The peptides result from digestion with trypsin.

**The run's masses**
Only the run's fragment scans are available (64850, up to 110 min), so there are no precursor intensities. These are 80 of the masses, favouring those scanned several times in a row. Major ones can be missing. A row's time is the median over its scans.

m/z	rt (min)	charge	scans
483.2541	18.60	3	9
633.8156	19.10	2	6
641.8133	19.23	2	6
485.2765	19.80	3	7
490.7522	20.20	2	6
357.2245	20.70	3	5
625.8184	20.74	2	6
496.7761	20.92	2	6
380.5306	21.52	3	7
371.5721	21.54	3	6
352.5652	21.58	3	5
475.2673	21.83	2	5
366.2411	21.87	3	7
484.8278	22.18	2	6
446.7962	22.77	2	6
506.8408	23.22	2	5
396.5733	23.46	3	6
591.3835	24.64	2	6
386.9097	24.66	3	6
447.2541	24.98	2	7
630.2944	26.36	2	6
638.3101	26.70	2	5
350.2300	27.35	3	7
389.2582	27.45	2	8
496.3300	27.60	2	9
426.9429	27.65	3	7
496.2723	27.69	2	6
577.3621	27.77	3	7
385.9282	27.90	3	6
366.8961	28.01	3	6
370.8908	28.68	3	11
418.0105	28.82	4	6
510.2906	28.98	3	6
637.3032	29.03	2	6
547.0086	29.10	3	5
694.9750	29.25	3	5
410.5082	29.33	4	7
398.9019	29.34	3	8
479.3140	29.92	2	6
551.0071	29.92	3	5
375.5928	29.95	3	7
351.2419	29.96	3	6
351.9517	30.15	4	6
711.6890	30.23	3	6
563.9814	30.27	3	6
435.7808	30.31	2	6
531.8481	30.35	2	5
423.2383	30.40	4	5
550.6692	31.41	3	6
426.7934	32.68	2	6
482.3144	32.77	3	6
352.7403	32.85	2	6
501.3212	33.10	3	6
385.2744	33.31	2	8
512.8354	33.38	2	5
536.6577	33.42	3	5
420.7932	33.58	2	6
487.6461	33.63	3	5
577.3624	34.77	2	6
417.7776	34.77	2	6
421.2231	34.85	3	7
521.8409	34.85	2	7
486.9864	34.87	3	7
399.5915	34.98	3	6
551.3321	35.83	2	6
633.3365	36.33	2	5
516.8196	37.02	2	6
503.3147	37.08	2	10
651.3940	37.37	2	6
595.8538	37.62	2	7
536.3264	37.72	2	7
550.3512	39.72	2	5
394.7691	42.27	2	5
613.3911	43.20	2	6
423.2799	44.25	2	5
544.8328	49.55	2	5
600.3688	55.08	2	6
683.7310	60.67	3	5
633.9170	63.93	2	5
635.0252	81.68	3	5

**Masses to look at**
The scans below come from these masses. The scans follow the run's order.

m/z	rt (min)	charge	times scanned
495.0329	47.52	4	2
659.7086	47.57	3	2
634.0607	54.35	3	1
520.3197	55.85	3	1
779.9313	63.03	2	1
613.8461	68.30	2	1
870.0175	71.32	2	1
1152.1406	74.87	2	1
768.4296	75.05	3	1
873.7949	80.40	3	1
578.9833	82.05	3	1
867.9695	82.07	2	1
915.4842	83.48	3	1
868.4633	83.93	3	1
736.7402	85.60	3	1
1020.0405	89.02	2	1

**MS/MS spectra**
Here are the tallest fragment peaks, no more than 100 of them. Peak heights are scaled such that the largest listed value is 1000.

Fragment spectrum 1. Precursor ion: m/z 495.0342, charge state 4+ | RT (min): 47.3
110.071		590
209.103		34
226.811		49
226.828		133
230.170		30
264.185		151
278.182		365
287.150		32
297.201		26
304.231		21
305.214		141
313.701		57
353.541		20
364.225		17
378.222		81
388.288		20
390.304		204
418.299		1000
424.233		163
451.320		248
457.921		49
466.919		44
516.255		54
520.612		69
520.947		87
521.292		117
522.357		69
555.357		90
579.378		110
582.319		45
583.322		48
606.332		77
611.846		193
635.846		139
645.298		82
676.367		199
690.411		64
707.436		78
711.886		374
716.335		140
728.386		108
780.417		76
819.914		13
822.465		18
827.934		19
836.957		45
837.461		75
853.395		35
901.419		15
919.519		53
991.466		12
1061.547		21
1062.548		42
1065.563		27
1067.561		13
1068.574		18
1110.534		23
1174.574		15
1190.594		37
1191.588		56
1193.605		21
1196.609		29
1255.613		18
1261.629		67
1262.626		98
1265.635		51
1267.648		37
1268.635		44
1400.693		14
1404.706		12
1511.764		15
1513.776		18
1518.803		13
Annotated peaks:
110.071  imm(H)
209.103  int. HA
278.182  b2(2+)
305.214  cleaved tag
313.701  b3(2+)
353.541  b6(3+)
378.222  b4(2+)
390.304  a1
418.299  b1
424.233  b8(3+)
451.320  y1
466.919  b9(3+)
516.255  int. FRPD
520.612  y11(3+)
520.947  y11(3+) M+1
521.292  b6-NH3(2+)
522.357  y2
555.357  b2
579.378  y3
611.846  y8(2+)
635.846  b8(2+)
676.367  y9(2+)
690.411  y4-NH3
707.436  y4
711.886  y10(2+)
728.386  b10(2+)
780.417  y11(2+)
822.465  y5
919.519  y6
Match: [TMTpro]-LHAEFRPDQGAK[TMTpro]
Match confidence: near certain

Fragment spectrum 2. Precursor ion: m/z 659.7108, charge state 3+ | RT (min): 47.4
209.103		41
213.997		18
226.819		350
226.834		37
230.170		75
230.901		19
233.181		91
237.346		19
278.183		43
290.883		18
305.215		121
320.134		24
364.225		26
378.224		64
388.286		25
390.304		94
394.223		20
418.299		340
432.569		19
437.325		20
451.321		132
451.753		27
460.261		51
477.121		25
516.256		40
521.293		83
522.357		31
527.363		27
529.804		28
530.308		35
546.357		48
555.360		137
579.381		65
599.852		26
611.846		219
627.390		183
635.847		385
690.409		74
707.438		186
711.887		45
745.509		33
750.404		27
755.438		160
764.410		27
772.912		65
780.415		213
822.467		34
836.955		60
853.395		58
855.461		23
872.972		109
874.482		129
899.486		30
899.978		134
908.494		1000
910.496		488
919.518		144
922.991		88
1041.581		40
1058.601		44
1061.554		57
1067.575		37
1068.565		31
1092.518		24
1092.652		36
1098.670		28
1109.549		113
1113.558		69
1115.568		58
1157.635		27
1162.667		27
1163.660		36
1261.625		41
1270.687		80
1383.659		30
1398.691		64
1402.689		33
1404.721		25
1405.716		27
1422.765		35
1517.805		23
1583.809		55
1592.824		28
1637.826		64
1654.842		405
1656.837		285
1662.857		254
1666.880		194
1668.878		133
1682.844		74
The same neutral mass as scan 1, in a different charge state and at about the same time. The peaks in common include scan 1's y2, y3, y4, y5, y6, y8(2+), y10(2+) and y11(2+).
Annotated peaks:
278.183  b2(2+)
305.215  cleaved tag
378.224  b4(2+)
390.304  a1
418.299  b1
451.321  y1
451.753  b5(2+)
460.261  y6(2+)
516.256  int. FRPD
521.293  b6-NH3(2+)
522.357  y2
527.363  a2
529.804  b6(2+)
530.308  b6(2+) M+1
555.360  b2
579.381  y3
611.846  y8(2+)
635.847  b8(2+)
690.409  y4-NH3
707.438  y4
711.887  y10(2+)
755.438  b4
780.415  y11(2+)
822.467  y5
919.518  y6
1041.581  b6-NH3
1058.601  b6
1270.687  b8
1422.765  y10
Match: [TMTpro]-LHAEFRPDQGAK[TMTpro]
Match confidence: near certain

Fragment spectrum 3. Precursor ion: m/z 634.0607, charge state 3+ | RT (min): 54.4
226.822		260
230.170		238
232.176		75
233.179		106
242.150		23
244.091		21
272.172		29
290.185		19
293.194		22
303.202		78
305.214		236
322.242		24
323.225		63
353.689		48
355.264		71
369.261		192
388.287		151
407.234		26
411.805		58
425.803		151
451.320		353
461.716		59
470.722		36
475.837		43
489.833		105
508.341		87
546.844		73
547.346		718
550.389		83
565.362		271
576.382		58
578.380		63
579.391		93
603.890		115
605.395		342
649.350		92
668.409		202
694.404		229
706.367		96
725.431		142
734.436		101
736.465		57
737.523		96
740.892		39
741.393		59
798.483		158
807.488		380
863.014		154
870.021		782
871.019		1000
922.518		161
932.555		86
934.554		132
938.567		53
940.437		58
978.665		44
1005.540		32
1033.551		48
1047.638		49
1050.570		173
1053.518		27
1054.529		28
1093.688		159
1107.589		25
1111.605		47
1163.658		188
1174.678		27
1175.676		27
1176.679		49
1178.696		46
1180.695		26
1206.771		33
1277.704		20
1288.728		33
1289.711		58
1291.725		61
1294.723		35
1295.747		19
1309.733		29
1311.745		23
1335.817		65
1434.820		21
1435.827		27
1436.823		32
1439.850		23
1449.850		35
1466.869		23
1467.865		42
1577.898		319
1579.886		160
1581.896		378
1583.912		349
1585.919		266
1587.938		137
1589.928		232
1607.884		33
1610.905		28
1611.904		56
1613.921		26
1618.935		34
Annotated peaks:
305.214  cleaved tag
369.261  b1(2+)
425.803  b2(2+)
451.320  y1
489.833  b3(2+)
547.346  b4(2+)
565.362  y2
603.890  b5(2+)
668.409  b6(2+)
694.404  y3
725.431  b7(2+)
737.523  b1
807.488  y4
922.518  y5
978.665  b3
1033.551  y6-NH3
1050.570  y6
1093.688  b4
1163.658  y7
1206.771  b5
1335.817  b6
1449.850  b7
Match: [TMTpro]-K[TMTpro]IQDLENK[TMTpro]
Match confidence: near certain
Likely co-fragmented peptide: [TMTpro]-SEQGM[Oxidation]SLLQPGK[TMTpro]/3 at m/z 633.69, with y2 508.341, y3 605.395, b3 649.350, b4 706.367, b6 940.437, b7 1053.518

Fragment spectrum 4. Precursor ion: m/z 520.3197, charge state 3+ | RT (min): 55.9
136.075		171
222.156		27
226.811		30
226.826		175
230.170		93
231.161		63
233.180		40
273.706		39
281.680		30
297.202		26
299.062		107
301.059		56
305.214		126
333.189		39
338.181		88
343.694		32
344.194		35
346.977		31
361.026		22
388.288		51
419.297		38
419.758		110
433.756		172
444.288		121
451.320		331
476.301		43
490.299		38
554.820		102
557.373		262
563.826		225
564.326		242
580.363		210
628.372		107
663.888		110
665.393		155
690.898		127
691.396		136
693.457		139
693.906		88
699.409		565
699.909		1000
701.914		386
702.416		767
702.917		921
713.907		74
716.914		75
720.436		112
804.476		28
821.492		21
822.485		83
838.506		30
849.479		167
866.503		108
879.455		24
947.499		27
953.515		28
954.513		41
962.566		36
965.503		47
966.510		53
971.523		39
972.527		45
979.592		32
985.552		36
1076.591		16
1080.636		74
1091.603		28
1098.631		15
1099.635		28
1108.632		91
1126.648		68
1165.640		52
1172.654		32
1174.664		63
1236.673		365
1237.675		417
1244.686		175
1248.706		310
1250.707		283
Annotated peaks:
136.075  imm(Y)
231.161  b1(2+)
281.680  y2-H2O(2+)
305.214  cleaved tag
433.756  b4(2+)
451.320  y1
490.299  b5(2+)
554.820  b6(2+)
557.373  b2-NH3
580.363  y2
720.436  b3-NH3
804.476  y4-H2O
822.485  y4
838.506  a4
849.479  b4-NH3
866.503  b4
962.566  b5-NH3
979.592  b5
985.552  y5
1080.636  y6-H2O
1091.603  b6-NH3
1098.631  y6
1108.632  b6
Match: [TMTpro]-RLYELEK[TMTpro]
Match confidence: near certain

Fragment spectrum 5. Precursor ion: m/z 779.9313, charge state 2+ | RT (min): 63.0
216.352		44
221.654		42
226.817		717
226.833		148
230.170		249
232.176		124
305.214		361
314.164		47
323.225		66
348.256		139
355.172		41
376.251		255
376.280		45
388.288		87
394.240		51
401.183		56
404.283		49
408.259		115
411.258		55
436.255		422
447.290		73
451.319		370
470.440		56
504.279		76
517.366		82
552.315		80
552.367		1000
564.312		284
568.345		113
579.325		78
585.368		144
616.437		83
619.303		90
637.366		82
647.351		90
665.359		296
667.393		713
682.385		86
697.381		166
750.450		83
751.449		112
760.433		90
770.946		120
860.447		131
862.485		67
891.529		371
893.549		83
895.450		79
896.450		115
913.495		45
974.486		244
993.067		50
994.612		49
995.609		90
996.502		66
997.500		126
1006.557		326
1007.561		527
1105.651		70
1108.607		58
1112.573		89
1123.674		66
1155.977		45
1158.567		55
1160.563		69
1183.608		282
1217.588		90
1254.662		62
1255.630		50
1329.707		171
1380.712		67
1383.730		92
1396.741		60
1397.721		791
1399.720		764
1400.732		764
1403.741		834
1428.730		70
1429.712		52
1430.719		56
Annotated peaks:
305.214  cleaved tag
348.256  a1
376.251  b1
447.290  b2
568.345  y5-NH3
585.368  y5
682.385  y6-NH3
697.381  b4
860.447  b5
862.485  y7
974.486  b6
1112.573  y9
1158.567  b8
1183.608  y10
Match: [TMTpro]-AASYYNPSLLR
Match confidence: very likely

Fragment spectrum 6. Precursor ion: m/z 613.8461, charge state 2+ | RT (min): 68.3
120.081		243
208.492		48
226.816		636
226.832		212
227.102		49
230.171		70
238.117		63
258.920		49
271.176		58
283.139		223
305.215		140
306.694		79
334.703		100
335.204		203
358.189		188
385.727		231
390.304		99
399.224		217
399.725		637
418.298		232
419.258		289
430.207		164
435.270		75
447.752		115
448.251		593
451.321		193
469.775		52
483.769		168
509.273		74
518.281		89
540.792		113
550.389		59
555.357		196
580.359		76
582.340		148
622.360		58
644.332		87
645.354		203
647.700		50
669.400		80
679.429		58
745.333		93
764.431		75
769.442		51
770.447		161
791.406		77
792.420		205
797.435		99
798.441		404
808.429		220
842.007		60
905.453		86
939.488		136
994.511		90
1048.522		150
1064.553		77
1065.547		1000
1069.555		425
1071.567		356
Annotated peaks:
120.081  imm(F)
271.176  y2-NH3
305.215  cleaved tag
419.258  b1
435.270  y3
582.340  y4
645.354  b3
791.406  y6-NH3
792.420  b4
808.429  y6
939.488  b5
Match: [TMTpro]-NPEFFIR
Match confidence: very likely

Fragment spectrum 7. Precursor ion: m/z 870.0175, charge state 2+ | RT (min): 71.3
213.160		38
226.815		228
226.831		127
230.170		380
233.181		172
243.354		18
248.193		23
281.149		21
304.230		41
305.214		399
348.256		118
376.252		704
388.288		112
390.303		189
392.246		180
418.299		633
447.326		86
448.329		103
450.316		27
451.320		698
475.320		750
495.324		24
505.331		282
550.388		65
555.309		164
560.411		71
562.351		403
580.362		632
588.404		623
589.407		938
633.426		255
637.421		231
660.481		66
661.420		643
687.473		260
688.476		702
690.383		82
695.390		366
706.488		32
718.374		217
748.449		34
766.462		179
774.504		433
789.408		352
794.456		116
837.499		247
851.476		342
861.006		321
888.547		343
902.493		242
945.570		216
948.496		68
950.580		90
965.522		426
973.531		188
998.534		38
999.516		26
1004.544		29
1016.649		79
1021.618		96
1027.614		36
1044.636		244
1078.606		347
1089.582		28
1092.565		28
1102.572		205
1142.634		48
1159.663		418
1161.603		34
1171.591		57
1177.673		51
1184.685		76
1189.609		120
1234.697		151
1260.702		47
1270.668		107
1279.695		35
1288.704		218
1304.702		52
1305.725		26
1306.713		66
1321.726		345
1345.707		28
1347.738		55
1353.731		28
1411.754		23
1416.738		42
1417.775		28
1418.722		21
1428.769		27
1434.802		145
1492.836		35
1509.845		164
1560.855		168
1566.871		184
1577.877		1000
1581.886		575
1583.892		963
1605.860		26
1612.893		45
Annotated peaks:
305.214  cleaved tag
390.303  a1
418.299  b1
451.320  y1
505.331  b2
562.351  b3
580.362  y2
633.426  a4
661.420  b4
695.390  y3
774.504  b5
794.456  y4
851.476  y5
861.006  precursor-H2O(2+)
888.547  b6
945.570  b7
948.496  y6-NH3
965.522  y6
1027.614  b8-NH3
1044.636  b8
1078.606  y7
1142.634  b9-NH3
1159.663  b9
1177.673  y8
1234.697  y9
1288.704  b10
1304.702  y10-NH3
1321.726  y10
Match: [TMTpro]-LSGVLNGVDEK[TMTpro]
Match confidence: very likely
Likely co-fragmented peptide: [TMTpro]-SYYALAESVK[TMTpro]/2 at m/z 870.00, with y2 550.388, b2 555.309, y3 637.421, b3 718.374, y4 766.462, b4 789.408, y5 837.499, b5 902.493, y6 950.580, b6 973.531, y7 1021.618, b7 1102.572, y8 1184.685, b8 1189.609, y9 1347.738

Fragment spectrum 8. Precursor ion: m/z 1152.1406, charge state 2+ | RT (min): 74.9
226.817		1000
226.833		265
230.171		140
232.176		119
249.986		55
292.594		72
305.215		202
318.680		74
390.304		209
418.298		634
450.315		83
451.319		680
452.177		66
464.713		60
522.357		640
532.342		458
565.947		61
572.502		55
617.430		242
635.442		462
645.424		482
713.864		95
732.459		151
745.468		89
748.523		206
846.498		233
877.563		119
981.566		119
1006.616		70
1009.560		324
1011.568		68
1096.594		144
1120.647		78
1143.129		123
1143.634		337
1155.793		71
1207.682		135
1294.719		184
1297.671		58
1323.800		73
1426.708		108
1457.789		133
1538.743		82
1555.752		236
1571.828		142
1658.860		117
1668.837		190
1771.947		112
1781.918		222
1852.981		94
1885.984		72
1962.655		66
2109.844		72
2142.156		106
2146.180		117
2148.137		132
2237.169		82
Annotated peaks:
305.215  cleaved tag
390.304  a1
418.298  b1
451.319  y1
452.177  int. SNYS
522.357  y2
532.342  b2
617.430  a3
635.442  y3
645.424  b3
732.459  b4
748.523  y4
846.498  b5
877.563  y5
981.566  a6
1006.616  y6
1009.560  b6
1096.594  b7
1120.647  y7
1143.129  precursor-H2O(2+)
1143.634  precursor-NH3(2+)
1207.682  y8
1294.719  y9
1297.671  b9
1426.708  b10
1457.789  y10
1538.743  b11-NH3
1555.752  b11
1571.828  y11
1658.860  y12
1668.837  b12
1771.947  y13
1781.918  b13
1852.981  b14
1885.984  y14
Match: [TMTpro]-INISNYSSNEELLAK[TMTpro]
Match confidence: near certain

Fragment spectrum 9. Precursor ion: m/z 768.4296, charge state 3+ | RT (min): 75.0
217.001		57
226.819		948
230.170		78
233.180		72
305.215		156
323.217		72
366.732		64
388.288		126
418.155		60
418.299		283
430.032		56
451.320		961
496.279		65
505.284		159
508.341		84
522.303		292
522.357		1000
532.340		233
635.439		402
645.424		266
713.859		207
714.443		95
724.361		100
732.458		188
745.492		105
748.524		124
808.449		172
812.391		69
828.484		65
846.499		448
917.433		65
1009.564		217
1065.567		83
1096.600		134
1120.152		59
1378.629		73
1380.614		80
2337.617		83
The same neutral mass as scan 8, in a different charge state and at about the same time. Recurring here: scan 8's b4, b5, b6, b7, y1, y2, y3 and y4.
Annotated peaks:
305.215  cleaved tag
418.155  int. SSNE
418.299  b1
451.320  y1
522.357  y2
532.340  b2
635.439  y3
645.424  b3
714.443  b4-H2O
732.458  b4
748.524  y4
828.484  b5-H2O
846.499  b5
1009.564  b6
1096.600  b7
Match: [TMTpro]-INISNYSSNEELLAK[TMTpro]
Match confidence: near certain

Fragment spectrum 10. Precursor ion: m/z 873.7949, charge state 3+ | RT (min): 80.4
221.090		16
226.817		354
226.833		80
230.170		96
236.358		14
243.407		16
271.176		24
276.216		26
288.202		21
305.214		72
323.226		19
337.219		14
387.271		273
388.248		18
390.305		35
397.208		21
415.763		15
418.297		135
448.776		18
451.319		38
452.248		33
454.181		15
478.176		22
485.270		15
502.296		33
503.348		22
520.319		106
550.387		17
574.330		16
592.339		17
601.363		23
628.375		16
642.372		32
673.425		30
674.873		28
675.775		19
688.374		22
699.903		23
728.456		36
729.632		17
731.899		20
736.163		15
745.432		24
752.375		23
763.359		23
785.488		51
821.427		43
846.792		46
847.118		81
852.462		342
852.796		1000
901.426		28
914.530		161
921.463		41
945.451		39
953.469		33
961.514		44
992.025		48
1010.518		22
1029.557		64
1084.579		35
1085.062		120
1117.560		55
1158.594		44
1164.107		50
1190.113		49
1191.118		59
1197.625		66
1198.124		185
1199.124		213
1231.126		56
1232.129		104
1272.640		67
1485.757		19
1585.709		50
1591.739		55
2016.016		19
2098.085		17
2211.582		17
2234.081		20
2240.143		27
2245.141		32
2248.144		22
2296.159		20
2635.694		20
Annotated peaks:
271.176  y2-NH3
288.202  y2
305.214  cleaved tag
387.271  y3
452.248  b1
485.270  y4-NH3
502.296  y4
574.330  b2-CH4SO
601.363  y5
688.374  b3-CH4SO
752.375  b3
785.488  y7
852.462  precursor-CH4SO(3+)
852.796  precursor-CH4SO(3+) M+1
914.530  y8
953.469  b10(2+)
1029.557  y9
1084.579  y15(2+)
1158.594  y10
1272.640  y11
Match: [TMTpro]-M[Oxidation]WNYK[TMTpro]NEDEALVDVLR
Match confidence: near certain

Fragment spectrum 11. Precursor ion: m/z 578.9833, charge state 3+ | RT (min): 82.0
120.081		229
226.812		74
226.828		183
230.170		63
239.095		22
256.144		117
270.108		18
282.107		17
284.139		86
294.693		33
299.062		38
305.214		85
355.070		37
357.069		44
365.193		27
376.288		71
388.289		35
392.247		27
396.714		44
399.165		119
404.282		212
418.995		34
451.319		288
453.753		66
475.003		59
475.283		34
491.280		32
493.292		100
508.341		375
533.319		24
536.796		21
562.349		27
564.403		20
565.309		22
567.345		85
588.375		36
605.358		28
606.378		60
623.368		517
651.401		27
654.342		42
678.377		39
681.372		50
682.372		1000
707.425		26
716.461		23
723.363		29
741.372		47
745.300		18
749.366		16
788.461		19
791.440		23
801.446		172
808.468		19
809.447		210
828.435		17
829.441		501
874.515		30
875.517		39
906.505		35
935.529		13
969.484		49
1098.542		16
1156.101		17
Annotated peaks:
120.081  imm(F)
256.144  int. PW-CO
284.139  int. PW
305.214  cleaved tag
376.288  a1
396.714  y4-NH3(2+)
399.165  int. PWD
404.282  b1
451.319  y1
453.753  y5(2+)
508.341  y2
567.345  b2
605.358  y3-H2O
623.368  y3
682.372  b3
791.440  y4-H2O
801.446  a4
809.447  y4
829.441  b4
906.505  y5
Match: [TMTpro]-VYDFPWDGK[TMTpro]
Match confidence: near certain

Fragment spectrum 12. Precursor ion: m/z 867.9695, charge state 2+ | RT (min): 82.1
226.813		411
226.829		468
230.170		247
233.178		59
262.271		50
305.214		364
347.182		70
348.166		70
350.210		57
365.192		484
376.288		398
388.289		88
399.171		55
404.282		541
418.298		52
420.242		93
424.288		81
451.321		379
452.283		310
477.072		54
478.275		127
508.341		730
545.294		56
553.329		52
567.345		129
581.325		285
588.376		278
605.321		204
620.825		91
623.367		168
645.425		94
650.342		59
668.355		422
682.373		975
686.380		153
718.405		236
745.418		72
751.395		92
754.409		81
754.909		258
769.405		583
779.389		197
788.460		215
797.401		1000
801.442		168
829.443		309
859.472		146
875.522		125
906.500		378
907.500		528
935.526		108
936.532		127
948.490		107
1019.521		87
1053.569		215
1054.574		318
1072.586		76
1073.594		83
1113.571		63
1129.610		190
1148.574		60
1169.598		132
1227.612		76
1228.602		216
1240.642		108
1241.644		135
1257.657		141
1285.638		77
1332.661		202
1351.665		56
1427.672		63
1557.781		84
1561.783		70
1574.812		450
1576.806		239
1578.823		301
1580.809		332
The same neutral mass as scan 11, in a different charge state and at about the same time. Recurring here: scan 11's b1, b2, b3, b4, y1, y2, y3 and y5.
Annotated peaks:
305.214  cleaved tag
376.288  a1
404.282  b1
451.321  y1
508.341  y2
567.345  b2
623.367  y3
682.373  b3
801.442  a4
829.443  b4
906.500  y5
1053.569  y6
Match: [TMTpro]-VYDFPWDGK[TMTpro]
Match confidence: near certain

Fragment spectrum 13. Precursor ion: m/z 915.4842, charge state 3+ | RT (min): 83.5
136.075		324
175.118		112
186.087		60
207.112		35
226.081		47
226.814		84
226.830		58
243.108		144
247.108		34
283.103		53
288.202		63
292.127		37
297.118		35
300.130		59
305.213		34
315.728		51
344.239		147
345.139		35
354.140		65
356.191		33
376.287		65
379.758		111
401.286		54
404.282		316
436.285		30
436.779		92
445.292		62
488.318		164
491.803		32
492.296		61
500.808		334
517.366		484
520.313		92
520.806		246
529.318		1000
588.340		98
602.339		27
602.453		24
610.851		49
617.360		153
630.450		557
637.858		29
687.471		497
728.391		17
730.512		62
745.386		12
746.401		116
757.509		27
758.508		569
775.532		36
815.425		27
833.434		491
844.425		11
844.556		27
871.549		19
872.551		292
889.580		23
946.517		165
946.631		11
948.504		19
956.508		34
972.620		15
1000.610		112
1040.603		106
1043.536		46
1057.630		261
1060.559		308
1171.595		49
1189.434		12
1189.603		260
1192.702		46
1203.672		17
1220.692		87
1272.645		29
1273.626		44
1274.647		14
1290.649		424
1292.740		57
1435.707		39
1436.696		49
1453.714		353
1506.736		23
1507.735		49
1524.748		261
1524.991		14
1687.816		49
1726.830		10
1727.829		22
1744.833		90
Annotated peaks:
136.075  imm(Y)
175.118  y1
186.087  int. AN
243.108  int. NQ
288.202  y2
292.127  int. GYA
300.130  int. NQG
305.213  cleaved tag
345.139  int. TEN
356.191  int. LGAN
376.287  a1
401.286  y3
404.282  b1
488.318  y4
517.366  b2
602.453  a3
617.360  y5
630.450  b3
687.471  b4
728.391  y6-H2O
730.512  a5
746.401  y6
758.508  b5
815.425  y7-H2O
833.434  y7
844.556  a6
872.551  b6
946.517  y8
1000.610  b7
1040.603  b8-NH3
1043.536  y9-NH3
1057.630  b8
1060.559  y9
1171.595  y10-H2O
1189.603  y10
1192.702  a9
1203.672  b9-NH3
1220.692  b9
1272.645  y11-H2O
1273.626  y11-NH3
1290.649  y11
1435.707  y12-H2O
1436.696  y12-NH3
1453.714  y12
1506.736  y13-H2O
1507.735  y13-NH3
1524.748  y13
1687.816  y14
1726.830  y15-H2O
1744.833  y15
Match: [TMTpro]-VILGANQGYAYTENLSEESLLR
Match confidence: near certain

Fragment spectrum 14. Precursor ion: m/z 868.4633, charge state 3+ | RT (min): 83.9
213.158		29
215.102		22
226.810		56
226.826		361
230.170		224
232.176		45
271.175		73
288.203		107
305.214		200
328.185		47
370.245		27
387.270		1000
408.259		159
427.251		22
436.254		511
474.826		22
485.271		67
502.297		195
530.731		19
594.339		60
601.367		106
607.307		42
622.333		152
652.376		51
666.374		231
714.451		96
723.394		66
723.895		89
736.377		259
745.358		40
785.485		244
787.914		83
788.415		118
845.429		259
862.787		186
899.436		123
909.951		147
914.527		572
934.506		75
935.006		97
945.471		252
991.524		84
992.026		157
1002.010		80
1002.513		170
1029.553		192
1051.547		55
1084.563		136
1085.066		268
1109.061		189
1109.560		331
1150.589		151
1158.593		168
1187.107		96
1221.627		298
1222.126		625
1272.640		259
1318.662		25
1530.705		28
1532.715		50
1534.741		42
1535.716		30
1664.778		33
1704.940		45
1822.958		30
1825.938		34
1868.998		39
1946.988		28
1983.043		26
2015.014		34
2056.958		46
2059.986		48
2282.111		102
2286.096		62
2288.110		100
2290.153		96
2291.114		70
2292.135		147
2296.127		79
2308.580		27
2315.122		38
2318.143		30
Compared with scan 10, the neutral mass is about 15.99 Da lighter. Shared peaks include scan 10's y4, y5, y7, y8, y9, y10, y11 and y15(2+). Shifted by that mass, divided by the ion's charge: that scan's b1 to 436.254, b3 to 736.377, b10(2+) to 945.471.
Annotated peaks:
213.158  int. LV
215.102  int. VD
271.175  y2-NH3
288.203  y2
305.214  cleaved tag
328.185  int. LVD
370.245  y3-NH3
387.270  y3
408.259  a1
427.251  int. LVDV
436.254  b1
485.271  y4-NH3
502.297  y4
594.339  a2
601.367  y5
622.333  b2
666.374  b5(2+)
714.451  y6
723.394  b6(2+)
723.895  b6(2+) M+1
736.377  b3
785.485  y7
787.914  b7(2+)
788.415  b7(2+) M+1
845.429  b8(2+)
862.787  precursor-NH3(3+)
899.436  b4
909.951  b9(2+)
914.527  y8
934.506  y13(2+)
935.006  y13(2+) M+1
945.471  b10(2+)
991.524  y14(2+)
992.026  y14(2+) M+1
1002.010  b11(2+)
1002.513  b11(2+) M+1
1029.553  y9
1051.547  b12(2+)
1084.563  y15(2+)
1085.066  y15(2+) M+1
1109.061  b13(2+)
1109.560  b13(2+) M+1
1158.593  y10
1272.640  y11
1704.940  y12
Match: [TMTpro]-MWNYK[TMTpro]NEDEALVDVLR
Match confidence: near certain

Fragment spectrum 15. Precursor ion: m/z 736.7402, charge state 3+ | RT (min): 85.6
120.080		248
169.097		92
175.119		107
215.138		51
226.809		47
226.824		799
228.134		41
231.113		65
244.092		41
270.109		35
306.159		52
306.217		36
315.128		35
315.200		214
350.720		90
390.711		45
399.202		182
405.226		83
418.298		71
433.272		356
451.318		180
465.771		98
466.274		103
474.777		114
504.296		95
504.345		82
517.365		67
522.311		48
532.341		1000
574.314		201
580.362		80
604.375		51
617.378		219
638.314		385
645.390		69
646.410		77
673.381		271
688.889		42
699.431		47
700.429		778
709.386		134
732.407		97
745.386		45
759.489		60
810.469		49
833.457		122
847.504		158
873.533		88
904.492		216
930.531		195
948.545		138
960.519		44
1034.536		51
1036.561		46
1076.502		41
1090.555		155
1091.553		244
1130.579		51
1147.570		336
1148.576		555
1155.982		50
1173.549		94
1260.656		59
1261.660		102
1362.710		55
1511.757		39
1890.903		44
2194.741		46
Annotated peaks:
120.080  imm(F)
169.097  int. PA
175.119  y1
215.138  int. TL
228.134  int. LGG
244.092  int. GGE
306.159  y2
315.128  int. GGEA
405.226  y3
433.272  b1
504.296  y4
504.345  a2
532.341  b2
617.378  y5
700.429  b4
732.407  y6
833.457  y7
847.504  b5
904.492  y8
930.531  b6-H2O
948.545  b6
1090.555  y10
1147.570  y11
1260.656  y12
Match: [TMTpro]-QVPAFTLGGEATDIVVMR
Match confidence: near certain

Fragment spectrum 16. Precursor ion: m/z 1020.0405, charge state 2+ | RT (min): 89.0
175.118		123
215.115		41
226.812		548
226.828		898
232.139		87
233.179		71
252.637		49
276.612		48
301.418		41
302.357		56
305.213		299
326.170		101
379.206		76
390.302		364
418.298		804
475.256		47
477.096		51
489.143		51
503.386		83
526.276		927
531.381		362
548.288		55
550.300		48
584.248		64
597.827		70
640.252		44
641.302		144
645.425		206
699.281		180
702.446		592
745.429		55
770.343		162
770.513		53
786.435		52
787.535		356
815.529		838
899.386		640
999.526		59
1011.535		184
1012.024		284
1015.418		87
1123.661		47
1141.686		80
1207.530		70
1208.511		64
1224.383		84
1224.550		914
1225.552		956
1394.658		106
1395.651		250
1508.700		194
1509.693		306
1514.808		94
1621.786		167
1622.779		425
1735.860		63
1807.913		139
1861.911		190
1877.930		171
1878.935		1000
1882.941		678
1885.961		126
Annotated peaks:
175.118  y1
215.115  y2-NH3
232.139  y2
305.213  cleaved tag
326.170  int. PID
379.206  y3
390.302  a1
418.298  b1
489.143  int. DEED
503.386  a2
526.276  y4
531.381  b2
641.302  y5
645.425  b3
699.281  int. PIDEED
702.446  b4
770.343  y6
787.535  a5
815.529  b5
899.386  y7
1011.535  precursor-NH3(2+)
1123.661  b8-NH3
1207.530  y10-NH3
1224.550  y10
1225.552  y10 M+1
1394.658  y12
1508.700  y13
1509.693  y13 M+1
1621.786  y14
Match: [TMTpro]-LLNGIPIDEEDFFGR
Match confidence: near certain

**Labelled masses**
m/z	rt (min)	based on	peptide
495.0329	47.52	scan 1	[TMTpro]-LHAEFRPDQGAK[TMTpro]
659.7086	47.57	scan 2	[TMTpro]-LHAEFRPDQGAK[TMTpro]
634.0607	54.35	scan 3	[TMTpro]-K[TMTpro]IQDLENK[TMTpro]
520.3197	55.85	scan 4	[TMTpro]-RLYELEK[TMTpro]
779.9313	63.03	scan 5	[TMTpro]-AASYYNPSLLR
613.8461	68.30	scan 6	[TMTpro]-NPEFFIR
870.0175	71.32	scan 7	[TMTpro]-LSGVLNGVDEK[TMTpro]
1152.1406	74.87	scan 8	[TMTpro]-INISNYSSNEELLAK[TMTpro]
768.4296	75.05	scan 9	[TMTpro]-INISNYSSNEELLAK[TMTpro]
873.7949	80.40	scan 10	[TMTpro]-M[Oxidation]WNYK[TMTpro]NEDEALVDVLR
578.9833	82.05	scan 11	[TMTpro]-VYDFPWDGK[TMTpro]
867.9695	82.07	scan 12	[TMTpro]-VYDFPWDGK[TMTpro]
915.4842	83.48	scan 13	[TMTpro]-VILGANQGYAYTENLSEESLLR
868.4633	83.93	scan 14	[TMTpro]-MWNYK[TMTpro]NEDEALVDVLR
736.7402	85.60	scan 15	[TMTpro]-QVPAFTLGGEATDIVVMR
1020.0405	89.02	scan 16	[TMTpro]-LLNGIPIDEEDFFGR